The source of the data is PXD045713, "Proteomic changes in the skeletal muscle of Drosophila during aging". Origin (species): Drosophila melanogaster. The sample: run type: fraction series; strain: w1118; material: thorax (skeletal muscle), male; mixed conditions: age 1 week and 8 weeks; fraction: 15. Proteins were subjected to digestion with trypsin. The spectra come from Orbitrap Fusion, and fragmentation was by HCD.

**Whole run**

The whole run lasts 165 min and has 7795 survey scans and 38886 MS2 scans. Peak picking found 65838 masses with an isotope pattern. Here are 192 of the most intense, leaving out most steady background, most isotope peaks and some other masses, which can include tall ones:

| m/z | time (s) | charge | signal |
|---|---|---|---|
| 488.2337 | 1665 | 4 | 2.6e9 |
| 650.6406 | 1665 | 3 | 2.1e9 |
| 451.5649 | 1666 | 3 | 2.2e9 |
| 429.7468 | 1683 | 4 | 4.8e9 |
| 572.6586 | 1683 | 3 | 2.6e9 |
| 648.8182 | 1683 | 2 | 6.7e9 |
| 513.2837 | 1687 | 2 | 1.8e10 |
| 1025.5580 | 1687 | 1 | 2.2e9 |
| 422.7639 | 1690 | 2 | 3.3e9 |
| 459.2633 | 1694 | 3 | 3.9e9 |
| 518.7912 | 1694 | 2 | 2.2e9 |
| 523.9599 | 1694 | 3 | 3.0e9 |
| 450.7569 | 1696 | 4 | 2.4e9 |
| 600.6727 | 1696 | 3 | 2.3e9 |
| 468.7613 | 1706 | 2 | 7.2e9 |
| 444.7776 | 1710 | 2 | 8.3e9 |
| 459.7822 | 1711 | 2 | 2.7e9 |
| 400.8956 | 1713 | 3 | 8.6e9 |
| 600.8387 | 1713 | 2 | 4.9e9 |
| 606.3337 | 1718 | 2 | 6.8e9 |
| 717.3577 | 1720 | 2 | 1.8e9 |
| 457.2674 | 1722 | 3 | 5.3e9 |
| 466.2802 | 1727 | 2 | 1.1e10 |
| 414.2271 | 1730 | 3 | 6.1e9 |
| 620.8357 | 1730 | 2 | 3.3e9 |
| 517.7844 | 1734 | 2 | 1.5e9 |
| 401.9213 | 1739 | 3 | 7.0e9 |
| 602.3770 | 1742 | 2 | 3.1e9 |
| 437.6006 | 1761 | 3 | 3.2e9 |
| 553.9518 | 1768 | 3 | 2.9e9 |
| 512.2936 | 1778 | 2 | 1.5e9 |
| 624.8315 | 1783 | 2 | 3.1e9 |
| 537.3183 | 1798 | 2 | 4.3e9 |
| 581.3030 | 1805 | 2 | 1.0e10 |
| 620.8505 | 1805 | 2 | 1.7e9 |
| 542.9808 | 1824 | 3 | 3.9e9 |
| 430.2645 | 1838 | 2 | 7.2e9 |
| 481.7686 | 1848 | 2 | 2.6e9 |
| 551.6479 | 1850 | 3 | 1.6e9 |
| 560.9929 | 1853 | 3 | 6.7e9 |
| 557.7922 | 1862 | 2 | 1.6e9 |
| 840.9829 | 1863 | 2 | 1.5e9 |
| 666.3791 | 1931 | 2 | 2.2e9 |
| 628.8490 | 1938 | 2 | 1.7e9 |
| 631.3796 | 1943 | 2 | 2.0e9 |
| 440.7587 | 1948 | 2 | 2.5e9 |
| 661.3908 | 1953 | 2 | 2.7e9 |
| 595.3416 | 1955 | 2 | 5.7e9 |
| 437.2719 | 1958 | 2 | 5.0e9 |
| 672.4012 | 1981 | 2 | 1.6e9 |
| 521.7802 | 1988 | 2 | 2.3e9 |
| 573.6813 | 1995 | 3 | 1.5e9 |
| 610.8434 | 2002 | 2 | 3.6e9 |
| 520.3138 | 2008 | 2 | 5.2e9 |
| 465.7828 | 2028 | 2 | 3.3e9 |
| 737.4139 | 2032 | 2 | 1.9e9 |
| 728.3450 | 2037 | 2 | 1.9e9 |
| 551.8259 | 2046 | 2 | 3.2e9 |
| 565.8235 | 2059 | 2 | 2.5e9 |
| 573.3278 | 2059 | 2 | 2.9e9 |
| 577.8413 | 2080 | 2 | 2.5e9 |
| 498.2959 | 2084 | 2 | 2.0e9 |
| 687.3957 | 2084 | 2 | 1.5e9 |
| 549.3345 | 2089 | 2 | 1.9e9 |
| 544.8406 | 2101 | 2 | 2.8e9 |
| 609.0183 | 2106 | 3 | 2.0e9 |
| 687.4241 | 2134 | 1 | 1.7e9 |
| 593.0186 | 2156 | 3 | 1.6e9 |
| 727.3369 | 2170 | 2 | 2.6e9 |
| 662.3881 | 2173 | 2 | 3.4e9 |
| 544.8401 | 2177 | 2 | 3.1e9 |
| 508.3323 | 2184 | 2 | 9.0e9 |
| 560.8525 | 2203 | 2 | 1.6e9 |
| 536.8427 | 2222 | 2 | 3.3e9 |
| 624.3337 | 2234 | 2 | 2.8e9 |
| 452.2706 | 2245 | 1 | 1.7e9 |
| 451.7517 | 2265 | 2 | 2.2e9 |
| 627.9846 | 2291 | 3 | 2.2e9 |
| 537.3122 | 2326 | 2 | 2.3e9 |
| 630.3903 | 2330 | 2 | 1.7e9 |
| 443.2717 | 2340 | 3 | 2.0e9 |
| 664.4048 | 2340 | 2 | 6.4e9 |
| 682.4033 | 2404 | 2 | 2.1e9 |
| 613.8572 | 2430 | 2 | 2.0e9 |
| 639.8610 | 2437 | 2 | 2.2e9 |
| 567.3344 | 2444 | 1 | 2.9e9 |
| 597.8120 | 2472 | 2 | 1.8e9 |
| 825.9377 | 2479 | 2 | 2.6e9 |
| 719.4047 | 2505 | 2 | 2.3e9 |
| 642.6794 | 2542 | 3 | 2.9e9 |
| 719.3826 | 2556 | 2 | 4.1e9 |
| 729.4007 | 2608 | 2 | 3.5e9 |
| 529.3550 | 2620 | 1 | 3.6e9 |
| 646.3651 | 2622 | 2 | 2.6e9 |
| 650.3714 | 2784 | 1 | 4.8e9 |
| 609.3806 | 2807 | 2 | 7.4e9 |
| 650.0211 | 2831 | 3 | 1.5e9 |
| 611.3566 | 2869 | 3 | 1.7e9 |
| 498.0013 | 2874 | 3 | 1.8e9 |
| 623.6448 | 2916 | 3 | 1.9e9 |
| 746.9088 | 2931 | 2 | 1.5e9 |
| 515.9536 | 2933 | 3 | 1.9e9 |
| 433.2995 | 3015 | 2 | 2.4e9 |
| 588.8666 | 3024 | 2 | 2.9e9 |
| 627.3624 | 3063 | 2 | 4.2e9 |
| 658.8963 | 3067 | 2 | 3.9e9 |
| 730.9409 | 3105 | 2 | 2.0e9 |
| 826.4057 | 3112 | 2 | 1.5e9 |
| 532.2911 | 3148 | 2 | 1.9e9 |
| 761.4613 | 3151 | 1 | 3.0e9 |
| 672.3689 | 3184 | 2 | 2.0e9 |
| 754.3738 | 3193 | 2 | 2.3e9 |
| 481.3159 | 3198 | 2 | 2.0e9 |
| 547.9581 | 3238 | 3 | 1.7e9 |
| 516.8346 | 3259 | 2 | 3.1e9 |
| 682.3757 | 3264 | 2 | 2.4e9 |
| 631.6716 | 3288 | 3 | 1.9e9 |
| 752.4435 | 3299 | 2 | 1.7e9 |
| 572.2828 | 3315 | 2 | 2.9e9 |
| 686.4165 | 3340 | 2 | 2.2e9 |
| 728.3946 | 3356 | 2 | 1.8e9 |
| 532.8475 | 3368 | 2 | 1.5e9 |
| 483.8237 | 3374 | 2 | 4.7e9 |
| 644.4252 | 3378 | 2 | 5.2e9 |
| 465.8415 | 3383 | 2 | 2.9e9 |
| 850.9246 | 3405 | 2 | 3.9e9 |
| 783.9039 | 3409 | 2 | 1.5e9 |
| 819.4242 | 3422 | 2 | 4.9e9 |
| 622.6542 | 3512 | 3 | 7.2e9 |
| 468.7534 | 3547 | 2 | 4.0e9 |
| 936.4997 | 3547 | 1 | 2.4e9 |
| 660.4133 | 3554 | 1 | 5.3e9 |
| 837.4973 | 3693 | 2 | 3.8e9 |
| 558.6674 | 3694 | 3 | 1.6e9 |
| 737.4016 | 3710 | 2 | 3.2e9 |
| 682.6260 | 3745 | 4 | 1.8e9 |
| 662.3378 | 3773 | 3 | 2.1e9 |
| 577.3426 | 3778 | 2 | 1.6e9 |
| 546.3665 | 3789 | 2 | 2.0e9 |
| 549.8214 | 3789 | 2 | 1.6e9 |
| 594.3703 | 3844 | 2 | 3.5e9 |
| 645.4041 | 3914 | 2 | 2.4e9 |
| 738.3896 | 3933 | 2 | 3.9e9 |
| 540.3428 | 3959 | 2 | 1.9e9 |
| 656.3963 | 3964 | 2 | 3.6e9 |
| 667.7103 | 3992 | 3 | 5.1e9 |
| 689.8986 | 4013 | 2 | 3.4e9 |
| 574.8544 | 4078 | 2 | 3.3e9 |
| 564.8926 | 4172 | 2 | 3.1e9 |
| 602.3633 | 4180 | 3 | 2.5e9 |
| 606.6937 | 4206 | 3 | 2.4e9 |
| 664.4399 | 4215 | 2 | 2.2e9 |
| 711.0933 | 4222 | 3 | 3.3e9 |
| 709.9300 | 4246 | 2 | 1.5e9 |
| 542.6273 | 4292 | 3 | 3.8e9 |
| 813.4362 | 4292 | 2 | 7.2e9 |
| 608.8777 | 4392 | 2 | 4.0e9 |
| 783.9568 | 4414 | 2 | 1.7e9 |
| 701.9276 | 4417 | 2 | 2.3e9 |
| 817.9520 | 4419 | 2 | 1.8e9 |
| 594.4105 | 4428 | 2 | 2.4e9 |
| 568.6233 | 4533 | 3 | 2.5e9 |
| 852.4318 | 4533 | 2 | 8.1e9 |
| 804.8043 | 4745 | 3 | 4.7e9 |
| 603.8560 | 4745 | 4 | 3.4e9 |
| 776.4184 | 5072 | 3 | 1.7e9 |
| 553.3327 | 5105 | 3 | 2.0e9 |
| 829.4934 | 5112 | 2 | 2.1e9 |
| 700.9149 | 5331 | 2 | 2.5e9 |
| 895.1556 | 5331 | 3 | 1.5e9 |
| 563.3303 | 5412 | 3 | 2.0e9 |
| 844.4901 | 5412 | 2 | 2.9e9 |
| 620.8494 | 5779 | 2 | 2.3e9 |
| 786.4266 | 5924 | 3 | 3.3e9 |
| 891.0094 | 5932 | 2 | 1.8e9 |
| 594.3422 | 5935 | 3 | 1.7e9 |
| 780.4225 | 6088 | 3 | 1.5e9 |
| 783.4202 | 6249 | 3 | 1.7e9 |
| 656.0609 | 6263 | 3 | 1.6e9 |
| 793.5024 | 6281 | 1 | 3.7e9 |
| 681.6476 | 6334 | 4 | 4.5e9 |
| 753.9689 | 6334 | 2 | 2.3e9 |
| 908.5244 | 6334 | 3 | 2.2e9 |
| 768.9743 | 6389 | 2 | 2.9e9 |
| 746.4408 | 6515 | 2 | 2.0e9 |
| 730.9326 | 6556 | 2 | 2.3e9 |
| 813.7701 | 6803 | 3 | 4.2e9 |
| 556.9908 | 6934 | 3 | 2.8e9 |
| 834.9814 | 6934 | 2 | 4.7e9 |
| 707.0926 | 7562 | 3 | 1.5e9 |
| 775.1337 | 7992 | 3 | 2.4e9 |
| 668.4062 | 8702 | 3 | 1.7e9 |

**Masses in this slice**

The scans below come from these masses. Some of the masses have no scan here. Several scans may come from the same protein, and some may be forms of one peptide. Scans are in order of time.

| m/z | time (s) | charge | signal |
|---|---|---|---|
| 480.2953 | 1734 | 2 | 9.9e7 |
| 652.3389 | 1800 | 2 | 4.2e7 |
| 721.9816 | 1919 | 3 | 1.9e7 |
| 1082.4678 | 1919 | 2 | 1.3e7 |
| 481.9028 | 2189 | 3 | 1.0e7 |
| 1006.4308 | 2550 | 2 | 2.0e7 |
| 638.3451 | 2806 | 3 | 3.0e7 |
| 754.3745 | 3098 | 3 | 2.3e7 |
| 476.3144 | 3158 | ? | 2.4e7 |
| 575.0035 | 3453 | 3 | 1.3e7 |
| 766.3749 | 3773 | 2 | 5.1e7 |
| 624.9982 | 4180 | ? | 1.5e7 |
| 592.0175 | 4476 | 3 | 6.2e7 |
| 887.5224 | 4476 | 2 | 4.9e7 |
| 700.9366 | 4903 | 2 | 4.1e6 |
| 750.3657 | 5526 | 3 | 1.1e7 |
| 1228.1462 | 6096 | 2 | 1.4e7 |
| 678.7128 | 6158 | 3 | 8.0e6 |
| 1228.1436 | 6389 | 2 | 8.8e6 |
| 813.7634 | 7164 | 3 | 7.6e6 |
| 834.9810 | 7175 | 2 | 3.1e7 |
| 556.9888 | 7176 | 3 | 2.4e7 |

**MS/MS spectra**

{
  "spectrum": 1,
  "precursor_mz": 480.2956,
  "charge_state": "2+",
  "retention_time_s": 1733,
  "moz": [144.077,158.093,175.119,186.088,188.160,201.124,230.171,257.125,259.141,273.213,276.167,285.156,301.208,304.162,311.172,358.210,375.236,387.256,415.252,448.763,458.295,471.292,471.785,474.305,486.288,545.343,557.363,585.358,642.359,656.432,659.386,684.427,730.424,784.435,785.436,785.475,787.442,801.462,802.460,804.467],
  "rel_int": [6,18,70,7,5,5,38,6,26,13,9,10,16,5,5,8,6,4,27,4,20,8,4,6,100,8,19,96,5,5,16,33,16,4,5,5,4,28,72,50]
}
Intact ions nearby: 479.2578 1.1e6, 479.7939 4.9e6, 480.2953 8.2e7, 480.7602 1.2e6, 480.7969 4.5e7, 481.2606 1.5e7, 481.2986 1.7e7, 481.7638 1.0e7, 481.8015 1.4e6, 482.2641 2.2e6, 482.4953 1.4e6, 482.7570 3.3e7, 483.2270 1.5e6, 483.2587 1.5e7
Fragment annotation: 175.119 y1, 276.167 y2, 375.236 y3, 474.305 y4, 545.343 y5, 659.386 y6, 301.208 b1, 415.252 b2, 486.288 b3, 585.358 b4, 684.427 b5, 785.475 b6, 158.093 y1-NH3, 259.141 y2-NH3, 358.210 y3-NH3, 642.359 y6-NH3, 273.213 a1, 387.256 a2, 458.295 a3, 557.363 a4, 656.432 a5, 471.292 parent-H2O 2+, 471.785 parent-NH3 2+, 186.088 NA internal, 201.124 VT internal, 285.156 NAV internal, 230.171 cleaved tag
Proposed peptide: [TMT6plex]-ANAVVTR (prob. 99%)
Source protein: Transferrin 2 (Tsf2, Q9VTZ5)

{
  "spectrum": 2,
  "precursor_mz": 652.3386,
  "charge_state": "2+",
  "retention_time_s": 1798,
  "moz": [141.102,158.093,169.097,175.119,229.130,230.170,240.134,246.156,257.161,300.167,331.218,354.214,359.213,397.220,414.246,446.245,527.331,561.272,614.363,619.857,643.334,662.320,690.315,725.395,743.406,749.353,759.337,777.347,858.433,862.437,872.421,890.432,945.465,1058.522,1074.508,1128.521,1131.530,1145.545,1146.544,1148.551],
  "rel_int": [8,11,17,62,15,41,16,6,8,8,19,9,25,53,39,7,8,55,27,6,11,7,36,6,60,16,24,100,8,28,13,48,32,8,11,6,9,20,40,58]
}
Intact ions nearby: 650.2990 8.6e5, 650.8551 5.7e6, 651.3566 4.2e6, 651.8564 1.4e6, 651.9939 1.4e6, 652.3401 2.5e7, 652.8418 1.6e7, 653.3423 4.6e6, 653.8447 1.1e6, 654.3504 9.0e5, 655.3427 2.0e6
Fragment annotation: 175.119 y1, 246.156 y2, 414.246 y4, 527.331 y5, 614.363 y6, 743.406 y7, 858.433 y8, 945.465 y9, 359.213 b1, 446.245 b2, 561.272 b3, 690.315 b4, 777.347 b5, 890.432 b6, 1058.522 b8, 158.093 y1-NH3, 229.130 y2-NH3, 300.167 y3-NH3, 397.220 y4-NH3, 725.395 y7-H2O, 759.337 b5-H2O, 872.421 b6-H2O, 331.218 a1, 662.320 a4, 749.353 a5, 862.437 a6, 643.334 parent-H2O 2+, 141.102 PA-CO internal, 169.097 PA internal, 240.134 PAA internal, 230.170 cleaved tag
Proposed peptide: [TMT6plex]-ESDESIPAAR (prob. 99%)
Source protein: Fatty acyl-CoA reductase (Dmel\CG1441, Q7K3T3)

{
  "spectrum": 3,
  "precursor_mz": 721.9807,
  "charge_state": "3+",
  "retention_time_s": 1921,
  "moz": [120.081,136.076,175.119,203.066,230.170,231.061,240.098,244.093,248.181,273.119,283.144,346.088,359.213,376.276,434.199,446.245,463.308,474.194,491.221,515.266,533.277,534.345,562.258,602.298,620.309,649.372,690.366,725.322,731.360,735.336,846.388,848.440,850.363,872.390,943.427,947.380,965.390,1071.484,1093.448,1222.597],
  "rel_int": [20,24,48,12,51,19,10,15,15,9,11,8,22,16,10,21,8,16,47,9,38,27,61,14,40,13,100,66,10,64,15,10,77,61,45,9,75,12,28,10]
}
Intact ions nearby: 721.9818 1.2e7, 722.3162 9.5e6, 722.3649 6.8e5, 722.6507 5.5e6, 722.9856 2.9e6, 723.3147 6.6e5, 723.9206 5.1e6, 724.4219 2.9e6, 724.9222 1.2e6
Fragment annotation: 175.119 y1, 434.199 y4, 491.221 y5, 562.258 y6, 725.322 y7, 872.390 y8, 943.427 y9, 1071.484 y10, 359.213 b1, 446.245 b2, 533.277 b3, 620.309 b4, 735.336 b5, 850.363 b6, 965.390 b7, 1093.448 b8, 273.119 y2-NH3, 474.194 y5-NH3, 515.266 b3-H2O, 602.298 b4-H2O, 947.380 b7-H2O, 203.066 SD internal, 231.061 DD internal, 244.093 DQ internal, 346.088 DDD internal, 120.081 F immonium, 136.076 Y immonium, 230.170 cleaved tag
Proposed peptide: [TMT6plex]-ESSSDDDQQAFYAGGSDR (prob. 99%)
Source protein: GH01724p (p47, Q7K3Z3)

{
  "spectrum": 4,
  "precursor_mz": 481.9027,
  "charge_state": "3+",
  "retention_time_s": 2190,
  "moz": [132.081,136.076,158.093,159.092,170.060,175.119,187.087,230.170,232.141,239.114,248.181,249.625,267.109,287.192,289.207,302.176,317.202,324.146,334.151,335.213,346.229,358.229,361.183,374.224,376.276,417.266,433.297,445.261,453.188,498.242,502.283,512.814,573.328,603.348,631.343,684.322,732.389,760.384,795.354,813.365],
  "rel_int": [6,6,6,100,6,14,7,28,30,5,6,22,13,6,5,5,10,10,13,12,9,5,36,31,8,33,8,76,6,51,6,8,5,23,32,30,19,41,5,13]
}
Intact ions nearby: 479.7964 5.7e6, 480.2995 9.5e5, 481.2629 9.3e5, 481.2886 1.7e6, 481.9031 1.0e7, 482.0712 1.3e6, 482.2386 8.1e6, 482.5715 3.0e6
Fragment annotation: 175.119 y1, 232.141 y2, 361.183 y3, 498.242 y4, 249.625 y4 2+, 684.322 y5, 813.365 y6, 287.192 b1, 374.224 b2, 445.261 b3, 631.343 b4, 760.384 b5, 158.093 y1-NH3, 334.151 y5-NH3 2+, 795.354 y6-H2O, 346.229 a2, 417.266 a3, 603.348 a4, 732.389 a5, 239.114 HE-CO internal, 267.109 HE internal, 324.146 WH internal, 453.188 EWH internal, 159.092 W immonium, 230.170 cleaved tag
Proposed peptide: [TMT6plex]-GSAWEWHEGR (prob. 99%)
Source protein: alpha-glucosidase (CG14935, A9UND4)

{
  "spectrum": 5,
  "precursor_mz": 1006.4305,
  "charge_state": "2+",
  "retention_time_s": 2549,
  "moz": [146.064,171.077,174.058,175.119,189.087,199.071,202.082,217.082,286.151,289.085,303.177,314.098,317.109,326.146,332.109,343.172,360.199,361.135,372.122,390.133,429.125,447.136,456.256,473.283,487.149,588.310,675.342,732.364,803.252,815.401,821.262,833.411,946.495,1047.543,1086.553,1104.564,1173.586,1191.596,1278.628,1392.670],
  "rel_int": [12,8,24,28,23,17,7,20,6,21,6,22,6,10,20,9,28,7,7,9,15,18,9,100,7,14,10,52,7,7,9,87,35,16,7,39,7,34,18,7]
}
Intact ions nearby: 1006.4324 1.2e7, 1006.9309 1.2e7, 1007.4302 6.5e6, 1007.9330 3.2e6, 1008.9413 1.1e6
Fragment annotation: 175.119 y1, 303.177 y2, 360.199 y3, 473.283 y4, 588.310 y5, 675.342 y6, 732.364 y7, 833.411 y8, 946.495 y9, 1047.543 y10, 1104.564 y11, 1191.596 y12, 1278.628 y13, 1392.670 y14, 174.058 b1, 289.085 b2, 390.133 b3, 821.262 b7, 286.151 y2-NH3, 343.172 y3-NH3, 456.256 y4-NH3, 815.401 y8-H2O, 1086.553 y11-H2O, 1173.586 y12-H2O, 372.122 b3-H2O, 487.149 b4-H2O, 803.252 b7-H2O, 146.064 a1, 189.087 DT-CO internal, 199.071 DT-H2O internal, 202.082 NS internal, 217.082 DT internal, 314.098 DTD-H2O internal, 317.109 DNS internal, 332.109 DTD internal, 361.135 TGSD internal, 447.136 DTDD internal
Proposed peptide: [Acetyl]-MDTDDNSSGTITGSDLGQR (prob. 99%)
Source protein: LD40450p (Dmel\CG11309, Q9VP51)

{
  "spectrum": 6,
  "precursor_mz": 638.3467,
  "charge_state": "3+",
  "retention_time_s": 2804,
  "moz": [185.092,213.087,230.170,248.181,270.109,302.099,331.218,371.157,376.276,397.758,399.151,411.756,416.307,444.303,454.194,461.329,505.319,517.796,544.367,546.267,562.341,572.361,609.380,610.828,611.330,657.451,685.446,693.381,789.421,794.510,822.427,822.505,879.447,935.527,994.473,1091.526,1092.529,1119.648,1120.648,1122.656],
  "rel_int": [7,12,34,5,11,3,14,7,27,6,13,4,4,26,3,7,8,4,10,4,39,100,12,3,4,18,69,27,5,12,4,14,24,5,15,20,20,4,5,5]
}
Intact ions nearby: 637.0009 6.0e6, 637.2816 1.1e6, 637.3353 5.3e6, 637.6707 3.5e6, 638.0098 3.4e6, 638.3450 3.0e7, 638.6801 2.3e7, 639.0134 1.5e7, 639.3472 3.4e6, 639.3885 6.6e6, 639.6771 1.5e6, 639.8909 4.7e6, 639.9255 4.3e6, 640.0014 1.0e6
Fragment annotation: 376.276 y1, 505.319 y2, 562.341 y3, 693.381 y4, 822.427 y5, 879.447 y6, 994.473 y7, 1091.526 y8, 546.267 y8 2+, 331.218 b1, 444.303 b2, 572.361 b3, 685.446 b4, 822.505 b5, 411.756 b5 2+, 517.796 b7 2+, 610.828 b9 2+, 416.307 a2, 544.367 a3, 657.451 a4, 794.510 a5, 185.092 PD-CO internal, 213.087 PD internal, 270.109 PDG internal, 302.099 DGE internal, 399.151 PDGE internal, 230.170 cleaved tag, 611.330 b9 2+ iso1, 1092.529 y8 iso1
Proposed peptide: [TMT6plex]-TIQLHPDGEMGEK[TMT6plex] (prob. 99%)
Source protein: IP02589p (CG31873, Q1WW96)

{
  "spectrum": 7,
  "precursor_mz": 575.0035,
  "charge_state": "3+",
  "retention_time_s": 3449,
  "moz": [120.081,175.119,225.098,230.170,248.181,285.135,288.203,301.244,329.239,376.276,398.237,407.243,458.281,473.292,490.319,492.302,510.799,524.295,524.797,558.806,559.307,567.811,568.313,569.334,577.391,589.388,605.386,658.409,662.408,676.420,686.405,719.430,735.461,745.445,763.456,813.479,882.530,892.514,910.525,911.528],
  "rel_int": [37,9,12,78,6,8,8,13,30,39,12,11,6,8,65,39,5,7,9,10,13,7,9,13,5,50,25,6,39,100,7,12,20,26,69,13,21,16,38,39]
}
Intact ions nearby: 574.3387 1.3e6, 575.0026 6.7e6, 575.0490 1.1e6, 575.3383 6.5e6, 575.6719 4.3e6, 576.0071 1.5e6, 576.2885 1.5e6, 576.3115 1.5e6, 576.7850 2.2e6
Fragment annotation: 376.276 y1, 490.319 y2, 589.388 y3, 676.420 y4, 813.479 y5, 407.243 y5 2+, 329.239 b1, 492.302 b2, 605.386 b3, 662.408 b4, 763.456 b5, 910.525 b6, 524.295 b7 2+, 567.811 b8 2+, 473.292 y2-NH3, 658.409 y4-H2O, 398.237 y5-H2O 2+, 745.445 b5-H2O, 892.514 b6-H2O, 558.806 b8-H2O 2+, 301.244 a1, 577.391 a3, 735.461 a5, 882.530 a6, 225.098 HS internal, 285.135 FH internal, 120.081 F immonium, 230.170 cleaved tag, 559.307 b8-H2O 2+ iso1, 568.313 b8 2+ iso1, 911.528 b6 iso1
Proposed peptide: [TMT6plex]-VYIGTFHSVNK[TMT6plex] (prob. 99%)
Source protein: LD40450p (Dmel\CG11309, Q9VP51)

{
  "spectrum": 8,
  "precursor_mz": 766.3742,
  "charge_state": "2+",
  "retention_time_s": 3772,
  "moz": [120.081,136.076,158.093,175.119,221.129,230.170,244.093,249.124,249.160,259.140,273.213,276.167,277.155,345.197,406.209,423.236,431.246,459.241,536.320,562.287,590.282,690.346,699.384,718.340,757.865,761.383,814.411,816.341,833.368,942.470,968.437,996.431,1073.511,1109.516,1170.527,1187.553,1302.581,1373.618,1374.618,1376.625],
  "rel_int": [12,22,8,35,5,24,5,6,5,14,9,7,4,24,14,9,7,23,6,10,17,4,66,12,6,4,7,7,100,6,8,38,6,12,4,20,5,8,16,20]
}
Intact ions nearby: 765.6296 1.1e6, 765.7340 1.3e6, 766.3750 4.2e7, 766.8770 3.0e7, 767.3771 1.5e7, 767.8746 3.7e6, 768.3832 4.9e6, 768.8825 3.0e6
Fragment annotation: 175.119 y1, 276.167 y2, 423.236 y3, 536.320 y4, 699.384 y5, 814.411 y6, 942.470 y7, 1073.511 y8, 1187.553 y9, 345.197 b1, 459.241 b2, 590.282 b3, 718.340 b4, 833.368 b5, 996.431 b6, 1109.516 b7, 158.093 y1-NH3, 259.140 y2-NH3, 406.209 y3-NH3, 1170.527 y9-NH3, 816.341 b5-NH3, 431.246 a2, 562.287 a3, 690.346 a4, 968.437 a6, 757.865 parent-NH3 2+, 221.129 FT-CO internal, 244.093 QD internal, 249.124 FT internal, 249.160 YI-CO internal, 277.155 YI internal, 120.081 F immonium, 136.076 Y immonium, 230.170 cleaved tag
Proposed peptide: [TMT6plex]-DNMQDYIFTR (prob. 99%)
Source protein: ANON-66Db protein (anon-66Db, P91617)

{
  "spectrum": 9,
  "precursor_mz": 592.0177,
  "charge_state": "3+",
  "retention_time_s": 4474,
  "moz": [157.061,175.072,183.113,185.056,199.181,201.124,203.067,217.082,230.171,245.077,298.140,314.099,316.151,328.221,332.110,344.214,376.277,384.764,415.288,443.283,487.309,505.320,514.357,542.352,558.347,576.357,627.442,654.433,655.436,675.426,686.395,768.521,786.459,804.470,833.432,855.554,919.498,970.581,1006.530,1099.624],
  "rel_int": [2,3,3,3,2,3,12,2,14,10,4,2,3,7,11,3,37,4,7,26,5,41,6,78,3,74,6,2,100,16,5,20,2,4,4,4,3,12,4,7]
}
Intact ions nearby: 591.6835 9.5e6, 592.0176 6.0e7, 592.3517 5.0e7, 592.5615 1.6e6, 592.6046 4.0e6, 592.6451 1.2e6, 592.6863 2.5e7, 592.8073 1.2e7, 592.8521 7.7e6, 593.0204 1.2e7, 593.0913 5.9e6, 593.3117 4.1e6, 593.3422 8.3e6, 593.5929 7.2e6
Fragment annotation: 376.277 y1, 505.320 y2, 576.357 y3, 675.426 y4, 804.470 y5, 919.498 y6, 1006.530 y7, 344.214 b2, 443.283 b3, 542.352 b4, 655.436 b5, 768.521 b6, 855.554 b7, 970.581 b8, 1099.624 b9, 487.309 y2-H2O, 558.347 y3-H2O, 786.459 y5-H2O, 415.288 a3, 514.357 a4, 627.442 a5, 175.072 SD-CO internal, 183.113 IS-H2O internal, 185.056 SD-H2O internal, 201.124 IS internal, 203.067 SD internal, 217.082 DE-CO internal, 245.077 DE internal, 298.140 ISD-H2O internal, 314.099 SDE-H2O internal, 316.151 ISD internal, 332.110 SDE internal, 230.171 cleaved tag
Proposed peptide: [TMT6plex]-GGVVLISDEVAEK[TMT6plex] (prob. 99%)
Source protein: Death resistor Adh domain containing target, isoform C (Drat, Q961L4)

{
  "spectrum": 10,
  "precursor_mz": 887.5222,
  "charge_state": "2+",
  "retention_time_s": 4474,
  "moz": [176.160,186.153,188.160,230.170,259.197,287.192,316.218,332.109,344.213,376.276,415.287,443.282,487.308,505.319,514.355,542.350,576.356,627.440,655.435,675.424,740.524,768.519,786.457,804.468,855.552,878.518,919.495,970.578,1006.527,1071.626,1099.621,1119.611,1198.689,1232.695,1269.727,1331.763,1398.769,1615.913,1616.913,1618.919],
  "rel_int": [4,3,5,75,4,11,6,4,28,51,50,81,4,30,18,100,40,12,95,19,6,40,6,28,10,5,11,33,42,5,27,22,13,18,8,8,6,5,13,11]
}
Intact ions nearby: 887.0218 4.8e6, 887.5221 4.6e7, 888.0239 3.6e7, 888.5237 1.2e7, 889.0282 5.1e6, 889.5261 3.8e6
Same neutral mass as scan 9, in a different charge state and at about the same time. Shared peaks include that scan's b9, y1, y2, y3, y4, y5, y6 and y7.
Fragment annotation: 376.276 y1, 505.319 y2, 576.356 y3, 675.424 y4, 804.468 y5, 919.495 y6, 1006.527 y7, 1119.611 y8, 1232.695 y9, 1331.763 y10, 287.192 b1, 344.213 b2, 443.282 b3, 542.350 b4, 655.435 b5, 768.519 b6, 855.552 b7, 970.578 b8, 1099.621 b9, 1198.689 b10, 1269.727 b11, 1398.769 b12, 487.308 y2-H2O, 786.457 y5-H2O, 259.197 a1, 316.218 a2, 415.287 a3, 514.355 a4, 627.440 a5, 740.524 a6, 1071.626 a9, 878.518 parent-H2O 2+, 332.109 SDE internal, 230.170 cleaved tag
Proposed peptide: [TMT6plex]-GGVVLISDEVAEK[TMT6plex] (prob. 99%)
Source protein: Death resistor Adh domain containing target, isoform C (Drat, Q961L4)

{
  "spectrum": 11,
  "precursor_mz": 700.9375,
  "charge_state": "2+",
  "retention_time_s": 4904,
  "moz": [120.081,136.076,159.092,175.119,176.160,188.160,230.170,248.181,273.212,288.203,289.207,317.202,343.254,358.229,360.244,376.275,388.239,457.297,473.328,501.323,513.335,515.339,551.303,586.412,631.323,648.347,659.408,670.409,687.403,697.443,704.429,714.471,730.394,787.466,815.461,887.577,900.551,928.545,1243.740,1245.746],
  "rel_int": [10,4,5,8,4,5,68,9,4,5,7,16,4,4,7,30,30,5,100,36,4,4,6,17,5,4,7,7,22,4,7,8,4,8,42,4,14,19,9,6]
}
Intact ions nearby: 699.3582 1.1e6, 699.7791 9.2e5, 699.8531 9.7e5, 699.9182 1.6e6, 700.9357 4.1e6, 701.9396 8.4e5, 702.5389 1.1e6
Fragment annotation: 376.275 y1, 473.328 y2, 586.412 y3, 714.471 y4, 900.551 y5, 317.202 b1, 388.239 b2, 501.323 b3, 687.403 b4, 815.461 b5, 928.545 b6, 697.443 y4-NH3, 289.207 a1, 360.244 a2, 659.408 a4, 787.466 a5, 159.092 W immonium, 230.170 cleaved tag
Proposed peptide: [TMT6plex]-SALWQLPK[TMT6plex] (prob. 99%)
Source protein: Protein GDAP2 homolog (Gdap2, Q7JUR6)

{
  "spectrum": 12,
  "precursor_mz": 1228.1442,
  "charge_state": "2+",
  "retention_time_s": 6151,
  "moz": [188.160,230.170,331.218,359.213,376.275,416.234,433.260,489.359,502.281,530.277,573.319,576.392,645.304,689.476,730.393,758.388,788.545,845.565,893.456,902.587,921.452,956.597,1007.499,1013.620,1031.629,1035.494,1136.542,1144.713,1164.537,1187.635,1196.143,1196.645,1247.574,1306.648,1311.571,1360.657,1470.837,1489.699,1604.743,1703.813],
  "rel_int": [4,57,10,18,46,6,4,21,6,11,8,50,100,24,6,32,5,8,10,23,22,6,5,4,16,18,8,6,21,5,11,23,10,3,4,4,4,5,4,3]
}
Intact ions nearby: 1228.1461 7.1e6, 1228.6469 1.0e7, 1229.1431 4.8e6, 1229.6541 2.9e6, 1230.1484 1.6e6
Fragment annotation: 376.275 y1, 489.359 y2, 576.392 y3, 689.476 y4, 788.545 y5, 845.565 y6, 902.587 y7, 1031.629 y8, 1144.713 y9, 359.213 b1, 416.234 b2, 530.277 b3, 645.304 b4, 758.388 b5, 921.452 b6, 1035.494 b7, 1164.537 b8, 1311.571 b9, 1013.620 y8-H2O, 1470.837 y12-CH4SO, 1247.574 b9-CH4SO, 1360.657 b10-CH4SO, 1489.699 b11-CH4SO, 331.218 a1, 502.281 a3, 730.393 a5, 893.456 a6, 1007.499 a7, 1136.542 a8, 1196.143 parent-CH4SO 2+, 230.170 cleaved tag, 1196.645 parent-CH4SO 2+ iso1
Proposed peptide: [TMT6plex]-EGNDLYNEM[Oxidation]IEGGVISLK[TMT6plex] (prob. 99%)
Source protein: ATP synthase subunit beta, mitochondrial (ATPsynbeta, Q05825)

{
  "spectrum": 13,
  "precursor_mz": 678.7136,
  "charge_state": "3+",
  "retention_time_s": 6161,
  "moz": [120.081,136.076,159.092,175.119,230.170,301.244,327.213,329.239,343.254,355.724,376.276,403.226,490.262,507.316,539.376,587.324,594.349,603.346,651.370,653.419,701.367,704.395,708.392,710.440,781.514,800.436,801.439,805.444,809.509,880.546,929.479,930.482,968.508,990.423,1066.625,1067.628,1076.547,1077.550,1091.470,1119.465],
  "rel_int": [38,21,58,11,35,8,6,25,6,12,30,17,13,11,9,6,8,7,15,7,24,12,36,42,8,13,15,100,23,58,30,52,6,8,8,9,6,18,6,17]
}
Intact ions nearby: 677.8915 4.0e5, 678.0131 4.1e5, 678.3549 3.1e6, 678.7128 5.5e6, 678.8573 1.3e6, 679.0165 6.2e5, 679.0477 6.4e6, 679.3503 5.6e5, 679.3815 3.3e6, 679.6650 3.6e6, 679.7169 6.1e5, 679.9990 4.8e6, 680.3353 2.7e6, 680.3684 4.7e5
Fragment annotation: 376.276 y1, 507.316 y2, 594.349 y3, 651.370 y4, 708.392 y5, 805.444 y6, 403.226 y6 2+, 968.508 y7, 329.239 b1, 539.376 b3, 653.419 b4, 710.440 b5, 809.509 b6, 880.546 b7, 1066.625 b8, 301.244 a1, 781.514 a6, 136.076 Y immonium, 159.092 W immonium, 230.170 cleaved tag, 1067.628 b8 iso1
Proposed peptide: [TMT6plex]-VPLNGVAWYPGGSMK[TMT6plex] (prob. 99%)
Source protein: Fatty acyl-CoA reductase (Dmel\CG1441, Q7K3T3)

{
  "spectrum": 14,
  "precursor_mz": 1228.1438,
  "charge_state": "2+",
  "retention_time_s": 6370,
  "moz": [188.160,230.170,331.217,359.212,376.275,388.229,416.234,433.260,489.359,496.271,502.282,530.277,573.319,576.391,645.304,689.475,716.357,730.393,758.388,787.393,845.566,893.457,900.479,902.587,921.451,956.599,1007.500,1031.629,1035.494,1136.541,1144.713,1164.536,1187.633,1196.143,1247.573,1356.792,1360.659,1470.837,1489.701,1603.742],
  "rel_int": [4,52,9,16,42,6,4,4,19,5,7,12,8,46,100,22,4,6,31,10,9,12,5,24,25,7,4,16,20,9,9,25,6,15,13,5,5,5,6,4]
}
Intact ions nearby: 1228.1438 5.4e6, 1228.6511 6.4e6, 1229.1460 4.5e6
The same precursor as scan 12, but 4 min later. Recurring here: scan 12's y1, y2, y3, y4, y6, y7, y8 and y9.
Fragment annotation: 376.275 y1, 489.359 y2, 576.391 y3, 689.475 y4, 845.566 y6, 902.587 y7, 1031.629 y8, 1144.713 y9, 359.212 b1, 416.234 b2, 530.277 b3, 645.304 b4, 758.388 b5, 921.451 b6, 1035.494 b7, 1164.536 b8, 1356.792 y11-CH4SO, 1470.837 y12-CH4SO, 1247.573 b9-CH4SO, 1360.659 b10-CH4SO, 1489.701 b11-CH4SO, 1603.742 b13-CH4SO, 331.217 a1, 502.282 a3, 730.393 a5, 893.457 a6, 1007.500 a7, 1136.541 a8, 1196.143 parent-CH4SO 2+, 230.170 cleaved tag
Proposed peptide: [TMT6plex]-EGNDLYNEM[Oxidation]IEGGVISLK[TMT6plex] (prob. 99%)
Source protein: ATP synthase subunit beta, mitochondrial (ATPsynbeta, Q05825)

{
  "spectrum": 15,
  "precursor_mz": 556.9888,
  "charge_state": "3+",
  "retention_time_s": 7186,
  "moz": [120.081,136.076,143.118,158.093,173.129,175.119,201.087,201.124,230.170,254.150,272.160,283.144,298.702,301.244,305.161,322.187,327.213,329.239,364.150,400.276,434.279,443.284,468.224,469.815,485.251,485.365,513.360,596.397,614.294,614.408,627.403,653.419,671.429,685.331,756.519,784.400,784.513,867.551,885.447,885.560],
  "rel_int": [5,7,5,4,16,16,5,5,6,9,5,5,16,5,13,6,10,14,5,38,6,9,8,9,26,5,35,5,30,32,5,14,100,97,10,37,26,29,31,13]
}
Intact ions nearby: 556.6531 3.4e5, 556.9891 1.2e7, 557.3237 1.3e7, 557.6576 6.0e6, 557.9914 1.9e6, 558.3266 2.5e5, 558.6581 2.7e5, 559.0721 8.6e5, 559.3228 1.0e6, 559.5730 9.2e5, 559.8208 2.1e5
Fragment annotation: 175.119 y1, 322.187 y2, 485.251 y3, 614.294 y4, 685.331 y5, 784.400 y6, 885.447 y7, 329.239 b1, 400.276 b2, 513.360 b3, 614.408 b4, 671.429 b5, 784.513 b6, 885.560 b7, 158.093 y1-NH3, 305.161 y2-NH3, 468.224 y3-NH3, 596.397 b4-H2O, 653.419 b5-H2O, 867.551 b7-H2O, 301.244 a1, 485.365 a3, 756.519 a6, 173.129 TV-CO internal, 201.087 AE internal, 201.124 TV internal, 254.150 LTG-H2O internal, 272.160 LTG internal, 364.150 AEY internal, 120.081 F immonium, 136.076 Y immonium, 230.170 cleaved tag
Proposed peptide: [TMT6plex]-VALTGLTVAEYFR (prob. 99%)
Source protein: ATP synthase subunit beta, mitochondrial (ATPsynbeta, Q05825)

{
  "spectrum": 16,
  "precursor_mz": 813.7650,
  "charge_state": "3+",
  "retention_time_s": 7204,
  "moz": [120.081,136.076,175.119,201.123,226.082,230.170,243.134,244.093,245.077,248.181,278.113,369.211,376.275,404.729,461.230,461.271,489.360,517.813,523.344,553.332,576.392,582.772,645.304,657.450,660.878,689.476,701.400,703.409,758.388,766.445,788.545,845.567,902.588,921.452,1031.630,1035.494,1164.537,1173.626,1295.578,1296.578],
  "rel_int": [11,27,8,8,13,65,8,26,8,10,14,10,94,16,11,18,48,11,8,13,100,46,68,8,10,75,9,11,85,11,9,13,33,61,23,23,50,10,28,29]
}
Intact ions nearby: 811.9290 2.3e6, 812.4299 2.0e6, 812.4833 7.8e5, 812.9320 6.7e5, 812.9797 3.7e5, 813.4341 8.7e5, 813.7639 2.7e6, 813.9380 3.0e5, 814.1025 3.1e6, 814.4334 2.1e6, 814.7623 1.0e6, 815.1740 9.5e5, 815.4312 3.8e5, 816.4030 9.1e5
Against scan 14, this peptide measures about 16.00 Da lighter. Recurring here: that scan's b8, y1, y2, y3, y4, y6, y7 and y8.
Fragment annotation: 376.275 y1, 489.360 y2, 576.392 y3, 689.476 y4, 788.545 y5, 845.567 y6, 902.588 y7, 1031.630 y8, 645.304 b4, 758.388 b5, 921.452 b6, 1035.494 b7, 1164.537 b8, 1295.578 b9, 201.123 IS internal, 226.082 NE-H2O internal, 243.134 IE internal, 244.093 NE internal, 278.113 YN internal, 136.076 Y immonium, 230.170 cleaved tag, 1296.578 b9 iso1
Proposed peptide: [TMT6plex]-EGNDLYNEMIEGGVISLK[TMT6plex] (prob. 99%)
Source protein: ATP synthase subunit beta, mitochondrial (ATPsynbeta, Q05825)

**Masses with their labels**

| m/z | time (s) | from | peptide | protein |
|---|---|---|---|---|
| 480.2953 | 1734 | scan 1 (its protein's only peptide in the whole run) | [TMT6plex]-ANAVVTR | Tsf2 (rests on one peptide) |
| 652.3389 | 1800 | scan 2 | [TMT6plex]-ESDESIPAAR | Fatty acyl-CoA reductase (Q7K3T3) |
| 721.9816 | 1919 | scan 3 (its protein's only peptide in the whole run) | [TMT6plex]-ESSSDDDQQAFYAGGSDR | p47 (rests on one peptide) |
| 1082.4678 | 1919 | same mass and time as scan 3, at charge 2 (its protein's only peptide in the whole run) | [TMT6plex]-ESSSDDDQQAFYAGGSDR | p47 (rests on one peptide) |
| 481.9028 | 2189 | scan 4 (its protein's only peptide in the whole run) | [TMT6plex]-GSAWEWHEGR | alpha-glucosidase (A9UND4) (rests on one peptide) |
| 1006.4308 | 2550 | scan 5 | [Acetyl]-MDTDDNSSGTITGSDLGQR | LD40450p (Q9VP51) |
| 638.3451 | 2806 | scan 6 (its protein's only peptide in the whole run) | [TMT6plex]-TIQLHPDGEMGEK[TMT6plex] | IP02589p (Q1WW96) (rests on one peptide) |
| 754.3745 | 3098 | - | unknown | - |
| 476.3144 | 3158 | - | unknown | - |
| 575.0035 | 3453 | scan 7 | [TMT6plex]-VYIGTFHSVNK[TMT6plex] | LD40450p (Q9VP51) |
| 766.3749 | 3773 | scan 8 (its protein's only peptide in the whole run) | [TMT6plex]-DNMQDYIFTR | anon-66Db (rests on one peptide) |
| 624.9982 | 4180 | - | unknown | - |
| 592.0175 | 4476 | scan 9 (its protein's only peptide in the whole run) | [TMT6plex]-GGVVLISDEVAEK[TMT6plex] | Drat (rests on one peptide) |
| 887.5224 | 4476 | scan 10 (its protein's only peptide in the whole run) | [TMT6plex]-GGVVLISDEVAEK[TMT6plex] | Drat (rests on one peptide) |
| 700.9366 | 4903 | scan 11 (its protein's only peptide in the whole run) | [TMT6plex]-SALWQLPK[TMT6plex] | Gdap2 (rests on one peptide) |
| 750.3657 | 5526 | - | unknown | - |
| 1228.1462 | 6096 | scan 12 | [TMT6plex]-EGNDLYNEM[Oxidation]IEGGVISLK[TMT6plex] | ATPsynbeta |
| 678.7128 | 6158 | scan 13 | [TMT6plex]-VPLNGVAWYPGGSMK[TMT6plex] | Fatty acyl-CoA reductase (Q7K3T3) |
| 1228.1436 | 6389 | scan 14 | [TMT6plex]-EGNDLYNEM[Oxidation]IEGGVISLK[TMT6plex] | ATPsynbeta |
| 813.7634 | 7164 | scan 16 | [TMT6plex]-EGNDLYNEMIEGGVISLK[TMT6plex] | ATPsynbeta |
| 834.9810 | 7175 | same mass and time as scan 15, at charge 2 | [TMT6plex]-VALTGLTVAEYFR | ATPsynbeta |
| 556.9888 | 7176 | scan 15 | [TMT6plex]-VALTGLTVAEYFR | ATPsynbeta |

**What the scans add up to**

- Scans 2 and 13: 2 peptides of Fatty acyl-CoA reductase (Dmel\CG1441, Q7K3T3). These scans cover residues 357-371 and 476-485 of its 517 residues.
- Scans 5 and 7: 2 peptides of LD40450p (Dmel\CG11309, Q9VP51). These scans cover residues 1-19 and 215-225 of its 358 residues.
- Scans 12, 14, 15 and 16: 2 peptides of ATP synthase subunit beta, mitochondrial (ATPsynbeta, Q05825). These scans cover residues 219-236 and 259-271 of its 505 residues.